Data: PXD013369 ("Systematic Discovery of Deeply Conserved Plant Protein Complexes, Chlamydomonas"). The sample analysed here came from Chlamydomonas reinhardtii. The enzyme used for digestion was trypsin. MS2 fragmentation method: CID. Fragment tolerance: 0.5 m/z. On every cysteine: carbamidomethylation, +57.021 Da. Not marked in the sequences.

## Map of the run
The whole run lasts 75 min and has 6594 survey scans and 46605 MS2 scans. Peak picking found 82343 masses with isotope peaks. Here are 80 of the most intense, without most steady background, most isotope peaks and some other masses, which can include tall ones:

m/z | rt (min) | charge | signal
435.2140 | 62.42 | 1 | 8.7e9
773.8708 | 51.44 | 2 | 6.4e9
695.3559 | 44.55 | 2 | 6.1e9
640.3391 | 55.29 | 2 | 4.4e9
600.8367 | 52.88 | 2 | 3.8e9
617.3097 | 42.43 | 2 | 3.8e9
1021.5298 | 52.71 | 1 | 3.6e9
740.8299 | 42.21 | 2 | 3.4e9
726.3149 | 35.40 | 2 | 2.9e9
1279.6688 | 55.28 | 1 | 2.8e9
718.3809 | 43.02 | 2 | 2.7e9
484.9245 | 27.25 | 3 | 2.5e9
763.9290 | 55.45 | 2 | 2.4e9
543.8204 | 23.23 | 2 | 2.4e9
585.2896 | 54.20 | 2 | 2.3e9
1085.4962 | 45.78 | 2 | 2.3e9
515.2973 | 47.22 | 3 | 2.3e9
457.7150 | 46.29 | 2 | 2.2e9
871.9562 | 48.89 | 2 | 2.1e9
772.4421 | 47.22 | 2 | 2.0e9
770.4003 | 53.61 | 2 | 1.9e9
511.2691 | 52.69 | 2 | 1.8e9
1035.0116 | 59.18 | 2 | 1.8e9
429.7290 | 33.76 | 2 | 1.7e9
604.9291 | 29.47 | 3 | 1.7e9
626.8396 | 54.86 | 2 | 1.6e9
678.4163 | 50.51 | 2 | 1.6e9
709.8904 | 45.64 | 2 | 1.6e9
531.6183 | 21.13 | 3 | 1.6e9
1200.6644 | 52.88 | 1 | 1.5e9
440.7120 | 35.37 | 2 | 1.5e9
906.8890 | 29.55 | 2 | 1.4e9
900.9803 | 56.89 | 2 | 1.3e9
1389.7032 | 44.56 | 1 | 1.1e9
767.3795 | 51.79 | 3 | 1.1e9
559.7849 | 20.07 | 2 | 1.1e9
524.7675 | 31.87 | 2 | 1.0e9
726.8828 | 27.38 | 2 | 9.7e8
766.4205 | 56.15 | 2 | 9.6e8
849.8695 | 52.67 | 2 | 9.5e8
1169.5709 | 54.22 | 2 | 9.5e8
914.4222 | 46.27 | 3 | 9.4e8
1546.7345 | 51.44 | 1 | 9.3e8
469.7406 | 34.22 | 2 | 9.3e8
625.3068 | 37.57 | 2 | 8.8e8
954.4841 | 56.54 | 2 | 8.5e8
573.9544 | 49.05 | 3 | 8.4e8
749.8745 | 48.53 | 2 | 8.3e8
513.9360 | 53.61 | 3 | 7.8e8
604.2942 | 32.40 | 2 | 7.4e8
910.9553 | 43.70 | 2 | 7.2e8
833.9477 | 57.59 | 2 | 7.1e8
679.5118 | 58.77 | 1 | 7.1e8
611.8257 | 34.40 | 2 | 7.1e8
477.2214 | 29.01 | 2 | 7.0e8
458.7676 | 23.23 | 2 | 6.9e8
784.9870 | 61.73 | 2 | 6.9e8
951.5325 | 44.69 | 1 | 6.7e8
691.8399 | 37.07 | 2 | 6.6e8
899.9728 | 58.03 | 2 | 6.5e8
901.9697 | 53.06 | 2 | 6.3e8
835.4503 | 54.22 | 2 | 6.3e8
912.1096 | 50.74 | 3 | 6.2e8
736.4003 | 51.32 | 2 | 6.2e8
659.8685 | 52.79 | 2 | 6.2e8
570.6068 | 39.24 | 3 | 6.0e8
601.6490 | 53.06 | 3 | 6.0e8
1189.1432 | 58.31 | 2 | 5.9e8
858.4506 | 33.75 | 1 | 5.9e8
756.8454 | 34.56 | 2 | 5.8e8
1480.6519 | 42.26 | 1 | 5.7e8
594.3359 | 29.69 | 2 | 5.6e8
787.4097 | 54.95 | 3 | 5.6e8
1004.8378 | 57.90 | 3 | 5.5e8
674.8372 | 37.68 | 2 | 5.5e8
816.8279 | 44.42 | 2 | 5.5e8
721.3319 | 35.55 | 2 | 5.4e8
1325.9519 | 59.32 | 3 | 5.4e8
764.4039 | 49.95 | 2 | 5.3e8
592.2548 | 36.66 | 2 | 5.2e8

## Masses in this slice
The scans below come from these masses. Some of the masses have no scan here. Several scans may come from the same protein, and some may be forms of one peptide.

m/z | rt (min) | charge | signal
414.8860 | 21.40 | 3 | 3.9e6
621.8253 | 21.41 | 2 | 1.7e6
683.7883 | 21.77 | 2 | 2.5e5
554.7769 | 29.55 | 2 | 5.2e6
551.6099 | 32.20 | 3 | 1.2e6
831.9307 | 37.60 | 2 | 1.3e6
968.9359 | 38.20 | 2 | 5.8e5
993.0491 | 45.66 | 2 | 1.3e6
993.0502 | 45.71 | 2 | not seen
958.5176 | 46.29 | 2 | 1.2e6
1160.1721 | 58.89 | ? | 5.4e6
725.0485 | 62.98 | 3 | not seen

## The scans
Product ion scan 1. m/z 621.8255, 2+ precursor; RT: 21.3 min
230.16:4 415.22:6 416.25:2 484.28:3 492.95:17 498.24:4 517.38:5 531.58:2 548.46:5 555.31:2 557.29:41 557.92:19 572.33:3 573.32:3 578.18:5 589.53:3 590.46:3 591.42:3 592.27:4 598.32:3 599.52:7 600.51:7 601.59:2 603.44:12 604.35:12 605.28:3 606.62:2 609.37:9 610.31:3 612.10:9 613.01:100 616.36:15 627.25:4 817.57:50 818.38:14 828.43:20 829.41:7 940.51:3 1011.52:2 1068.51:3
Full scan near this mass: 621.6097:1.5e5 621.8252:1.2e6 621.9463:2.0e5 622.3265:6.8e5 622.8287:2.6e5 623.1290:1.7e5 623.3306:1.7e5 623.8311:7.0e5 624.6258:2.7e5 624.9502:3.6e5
Possible peptides:
* EERPDVTLAGR (99%)
Peak annotations:
416.25,y4
517.38,y5
616.36,y6
828.43,y8
492.95,y9 2+
557.29,y10 2+
415.22,b3
627.25,b5
940.51,b8
1011.52,b9
1068.51,b10
598.32,y6-H2O
609.37,b5-H2O
484.28,a4
613.01,prec-H2O 2+
829.41,y8 M+1

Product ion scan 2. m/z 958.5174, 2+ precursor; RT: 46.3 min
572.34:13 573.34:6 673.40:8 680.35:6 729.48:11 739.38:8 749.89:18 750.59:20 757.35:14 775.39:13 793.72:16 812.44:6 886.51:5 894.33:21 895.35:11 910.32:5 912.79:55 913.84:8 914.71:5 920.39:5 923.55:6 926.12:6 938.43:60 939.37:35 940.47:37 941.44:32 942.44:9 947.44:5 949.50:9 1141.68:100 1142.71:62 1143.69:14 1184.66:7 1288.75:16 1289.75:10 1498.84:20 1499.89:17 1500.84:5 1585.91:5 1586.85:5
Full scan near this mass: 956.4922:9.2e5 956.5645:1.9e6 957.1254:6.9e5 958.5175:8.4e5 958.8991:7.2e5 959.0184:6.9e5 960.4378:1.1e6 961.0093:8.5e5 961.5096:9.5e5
Possible peptides:
* GSSVSPLFPGGGVTFGPKPK (90%)
Peak annotations:
673.40,y6
1141.68,y12
1288.75,y13
1498.84,y15
749.89,y15 2+
1585.91,y16
793.72,y16 2+
886.51,y18 2+
775.39,b8
757.35,b8-H2O or y7-NH3
949.50,prec-H2O 2+
1142.71,y12 M+1
1289.75,y13 M+1
1499.89,y15 M+1
1586.85,y16 M+1

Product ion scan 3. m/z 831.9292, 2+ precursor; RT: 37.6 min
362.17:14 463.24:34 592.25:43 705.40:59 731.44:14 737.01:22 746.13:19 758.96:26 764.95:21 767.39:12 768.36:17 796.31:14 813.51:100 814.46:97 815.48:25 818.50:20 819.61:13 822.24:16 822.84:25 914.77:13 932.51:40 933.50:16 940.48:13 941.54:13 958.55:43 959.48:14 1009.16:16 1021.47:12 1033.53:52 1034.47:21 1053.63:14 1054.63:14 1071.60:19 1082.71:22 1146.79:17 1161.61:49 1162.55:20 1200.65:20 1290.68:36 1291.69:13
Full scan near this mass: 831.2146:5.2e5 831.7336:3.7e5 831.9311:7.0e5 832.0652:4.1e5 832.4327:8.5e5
Possible peptides:
* ATSLEQTNILETSQK (99%)
Peak annotations:
362.17,y3
463.24,y4
592.25,y5
705.40,y6
818.50,y7
932.51,y8
1033.53,y9
1161.61,y10
1290.68,y11
746.13,y13 2+
731.44,b7
958.55,b9
1071.60,b10
1200.65,b11
737.01,y13-H2O 2+
940.48,b9-H2O
941.54,b9-NH3
1053.63,b10-H2O
1054.63,b10-NH3
822.84,prec-H2O 2+
819.61,y7 M+1
933.50,y8 M+1
959.48,b9 M+1
1034.47,y9 M+1
1162.55,y10 M+1
1291.69,y11 M+1

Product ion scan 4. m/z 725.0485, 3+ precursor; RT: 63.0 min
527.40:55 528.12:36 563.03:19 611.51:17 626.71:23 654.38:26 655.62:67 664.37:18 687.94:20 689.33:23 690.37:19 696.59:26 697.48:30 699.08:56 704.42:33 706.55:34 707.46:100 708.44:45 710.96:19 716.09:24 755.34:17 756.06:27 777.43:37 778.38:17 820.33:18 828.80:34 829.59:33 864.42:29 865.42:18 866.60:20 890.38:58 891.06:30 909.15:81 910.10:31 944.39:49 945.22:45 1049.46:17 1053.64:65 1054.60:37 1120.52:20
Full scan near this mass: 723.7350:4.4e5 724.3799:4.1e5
Possible peptides:
* [Acetyl]-ATAACFISGGAAPGAALEALLAK (90%)
Peak annotations:
1053.64,y11
527.40,y11 2+
563.03,y12 2+
655.62,y15 2+
699.08,y16 2+
755.34,y17 2+
909.15,y19 2+
944.39,y20 2+
664.37,b6
777.43,b7
864.42,b8
1049.46,b11
1120.52,b12
828.80,y8 or y18 2+
778.38,b7 M+1
1054.60,y11 M+1

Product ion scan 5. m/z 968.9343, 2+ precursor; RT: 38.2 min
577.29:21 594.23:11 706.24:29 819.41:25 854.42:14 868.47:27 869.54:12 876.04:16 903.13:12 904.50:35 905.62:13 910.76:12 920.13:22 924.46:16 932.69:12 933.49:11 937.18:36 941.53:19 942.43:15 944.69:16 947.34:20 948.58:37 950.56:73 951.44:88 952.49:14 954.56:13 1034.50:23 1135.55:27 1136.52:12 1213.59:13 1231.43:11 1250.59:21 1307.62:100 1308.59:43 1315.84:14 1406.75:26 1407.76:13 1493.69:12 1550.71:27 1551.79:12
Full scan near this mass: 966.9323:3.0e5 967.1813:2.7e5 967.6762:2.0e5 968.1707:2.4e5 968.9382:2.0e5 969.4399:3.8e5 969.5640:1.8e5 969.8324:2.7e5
Possible peptides:
* GGSGGAGSVGDTSQLEECIR (99%)
Peak annotations:
577.29,y4
706.24,y5
819.41,y6
947.34,y7
1034.50,y8
1135.55,y9
1250.59,y10
1307.62,y11
1406.75,y12
1493.69,y13
1550.71,y14
868.47,y17 2+
1231.43,b15
1213.59,b15-H2O
1136.52,y9 M+1
1308.59,y11 M+1
1407.76,y12 M+1
1551.79,y14 M+1

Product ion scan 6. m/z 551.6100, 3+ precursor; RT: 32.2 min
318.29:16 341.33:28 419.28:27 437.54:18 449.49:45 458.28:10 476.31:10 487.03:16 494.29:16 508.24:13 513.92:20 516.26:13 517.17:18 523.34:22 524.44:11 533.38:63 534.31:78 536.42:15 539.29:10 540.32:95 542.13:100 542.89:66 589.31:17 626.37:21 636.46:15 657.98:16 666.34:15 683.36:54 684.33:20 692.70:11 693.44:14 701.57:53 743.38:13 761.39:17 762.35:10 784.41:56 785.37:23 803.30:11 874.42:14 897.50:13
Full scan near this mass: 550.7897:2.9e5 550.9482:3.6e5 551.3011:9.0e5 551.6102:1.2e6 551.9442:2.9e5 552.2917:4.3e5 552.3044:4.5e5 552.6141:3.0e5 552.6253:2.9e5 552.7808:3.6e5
Possible peptides:
* NHSDVILADVNHYR (90%)
Peak annotations:
589.31,y4
803.30,y6
874.42,y7
494.29,y8 2+
657.98,y11 2+
701.57,y12 2+
513.92,y13 3+
666.34,b6
458.28,y3-NH3

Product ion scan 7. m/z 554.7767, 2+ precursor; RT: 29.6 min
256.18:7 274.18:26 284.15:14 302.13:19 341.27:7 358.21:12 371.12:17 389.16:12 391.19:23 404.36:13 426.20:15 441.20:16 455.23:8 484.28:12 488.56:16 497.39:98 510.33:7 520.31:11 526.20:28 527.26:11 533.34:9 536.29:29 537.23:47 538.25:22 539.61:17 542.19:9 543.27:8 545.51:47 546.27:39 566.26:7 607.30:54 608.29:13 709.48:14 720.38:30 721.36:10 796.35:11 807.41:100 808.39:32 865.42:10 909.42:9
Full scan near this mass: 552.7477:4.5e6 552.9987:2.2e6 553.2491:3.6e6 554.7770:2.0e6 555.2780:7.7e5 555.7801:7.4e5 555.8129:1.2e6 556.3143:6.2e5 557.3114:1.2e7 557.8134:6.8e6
Possible peptides:
* DWSISMNKK (99%)
Peak annotations:
520.31,y4
607.30,y5
720.38,y6
807.41,y7
404.36,y7 2+
497.39,y8 2+
302.13,b2
284.15,b2-H2O
371.12,b3-H2O
484.28,b4-H2O
274.18,a2
389.16,b3 or y3
545.51,prec-H2O 2+
608.29,y5 M+1
721.36,y6 M+1
808.39,y7 M+1

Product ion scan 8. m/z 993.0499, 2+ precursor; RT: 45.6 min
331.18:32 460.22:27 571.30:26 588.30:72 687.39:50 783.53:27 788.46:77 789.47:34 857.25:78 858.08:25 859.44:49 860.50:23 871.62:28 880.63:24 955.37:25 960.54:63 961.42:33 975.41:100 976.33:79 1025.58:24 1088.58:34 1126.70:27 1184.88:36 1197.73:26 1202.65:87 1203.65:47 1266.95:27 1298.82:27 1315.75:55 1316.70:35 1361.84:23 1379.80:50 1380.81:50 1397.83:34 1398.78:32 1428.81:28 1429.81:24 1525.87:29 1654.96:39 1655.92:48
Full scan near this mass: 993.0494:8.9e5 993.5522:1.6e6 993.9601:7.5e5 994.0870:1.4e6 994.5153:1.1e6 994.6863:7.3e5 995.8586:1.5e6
Possible peptides:
* IITTQLLNQTATVQEPSK (99%)
Peak annotations:
331.18,y3
460.22,y4
588.30,y5
687.39,y6
788.46,y7
859.44,y8
960.54,y9
1088.58,y10
1202.65,y11
1315.75,y12
1428.81,y13
783.53,b7
1025.58,b9
1126.70,b10
1197.73,b11
1298.82,b12
1397.83,b13
1525.87,b14
1654.96,b15
571.30,y5-NH3
880.63,b8-NH3
1379.80,b13-H2O
789.47,y7 M+1
860.50,y8 M+1
961.42,y9 M+1
1203.65,y11 M+1
1316.70,y12 M+1
1380.81,b13-H2O M+1
1398.78,b13 M+1
1429.81,y13 M+1
1655.92,b15 M+1

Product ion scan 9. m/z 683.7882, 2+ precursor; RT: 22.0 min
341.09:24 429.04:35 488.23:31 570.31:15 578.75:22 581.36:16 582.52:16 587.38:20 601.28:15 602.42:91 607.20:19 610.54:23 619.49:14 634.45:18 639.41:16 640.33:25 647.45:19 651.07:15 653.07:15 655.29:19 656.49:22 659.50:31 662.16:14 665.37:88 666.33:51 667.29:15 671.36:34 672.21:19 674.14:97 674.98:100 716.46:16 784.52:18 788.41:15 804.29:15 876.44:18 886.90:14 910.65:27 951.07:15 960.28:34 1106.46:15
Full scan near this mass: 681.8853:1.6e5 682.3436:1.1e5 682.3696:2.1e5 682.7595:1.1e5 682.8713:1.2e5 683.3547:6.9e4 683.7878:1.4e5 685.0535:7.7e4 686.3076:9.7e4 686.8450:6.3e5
Possible peptides:
* YPDDCEVGAGGAR (99%)
Peak annotations:
488.23,y6
587.38,y7
716.46,y8
876.44,y9
1106.46,y11
602.42,y12 2+
651.07,b5
570.31,y7-NH3
674.98,prec-H2O 2+

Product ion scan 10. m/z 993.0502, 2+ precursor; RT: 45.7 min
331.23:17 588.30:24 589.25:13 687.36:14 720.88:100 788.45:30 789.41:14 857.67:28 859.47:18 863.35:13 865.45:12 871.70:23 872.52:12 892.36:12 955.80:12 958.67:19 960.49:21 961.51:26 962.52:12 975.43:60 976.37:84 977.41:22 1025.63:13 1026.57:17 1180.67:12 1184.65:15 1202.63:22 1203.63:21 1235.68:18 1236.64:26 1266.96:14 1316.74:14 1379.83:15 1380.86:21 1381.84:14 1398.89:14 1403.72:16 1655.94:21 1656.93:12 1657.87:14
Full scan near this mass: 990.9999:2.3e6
Same precursor as scan 8 and at about the same time. The peaks in common include that scan's b9, y3, y5, y6, y7, y8, y9 and y11.
Possible peptides:
* IITTQLLNQTATVQEPSK (90%)
Peak annotations:
331.23,y3
588.30,y5
687.36,y6
788.45,y7
859.47,y8
960.49,y9
1202.63,y11
1657.87,y15
1025.63,b9
1184.65,y11-H2O
1180.67,b11-NH3
1379.83,b13-H2O
1380.86,b13-NH3
789.41,y7 M+1
1381.84,b13-NH3 M+1

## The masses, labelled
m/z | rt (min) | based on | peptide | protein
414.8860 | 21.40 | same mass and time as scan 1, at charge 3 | EERPDVTLAGR | Large ribosomal subunit protein uL4c (Q84U22)
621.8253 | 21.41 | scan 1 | EERPDVTLAGR | Large ribosomal subunit protein uL4c (Q84U22)
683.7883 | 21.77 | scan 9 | YPDDCEVGAGGAR | Anamorsin homolog (A0A2K3D8B6)
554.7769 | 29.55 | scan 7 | DWSISMNKK | Large ribosomal subunit protein uL4c (Q84U22)
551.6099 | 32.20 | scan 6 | NHSDVILADVNHYR | chlB
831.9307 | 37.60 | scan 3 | ATSLEQTNILETSQK | chlB
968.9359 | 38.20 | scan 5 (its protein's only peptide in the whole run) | GGSGGAGSVGDTSQLEECIR | Uncharacterized protein (A8HPY0) (rests on one peptide)
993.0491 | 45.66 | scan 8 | IITTQLLNQTATVQEPSK | chlB
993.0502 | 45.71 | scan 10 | IITTQLLNQTATVQEPSK | chlB
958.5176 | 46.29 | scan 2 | GSSVSPLFPGGGVTFGPKPK | Large ribosomal subunit protein uL4c (Q84U22)
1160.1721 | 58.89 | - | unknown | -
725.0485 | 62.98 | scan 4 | [Acetyl]-ATAACFISGGAAPGAALEALLAK | Anamorsin homolog (A0A2K3D8B6)

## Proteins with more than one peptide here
- Scans 1, 2 and 7: 3 peptides of Large ribosomal subunit protein uL4c (CHLRE_11g479500v5, Q84U22). These scans cover residues 102-130 and 187-197 of its 243 residues.
- Scans 3, 6, 8 and 10: 3 peptides of Light-independent protochlorophyllide reductase subunit B (chlB, P36437). These scans cover residues 210-223, 357-374 and 380-394 of its 687 residues.
- Scans 4 and 9: 2 peptides of Anamorsin homolog (CHLRE_11g475350v5, A0A2K3D8B6). These scans cover residues 2-24 and 194-206 of its 283 residues.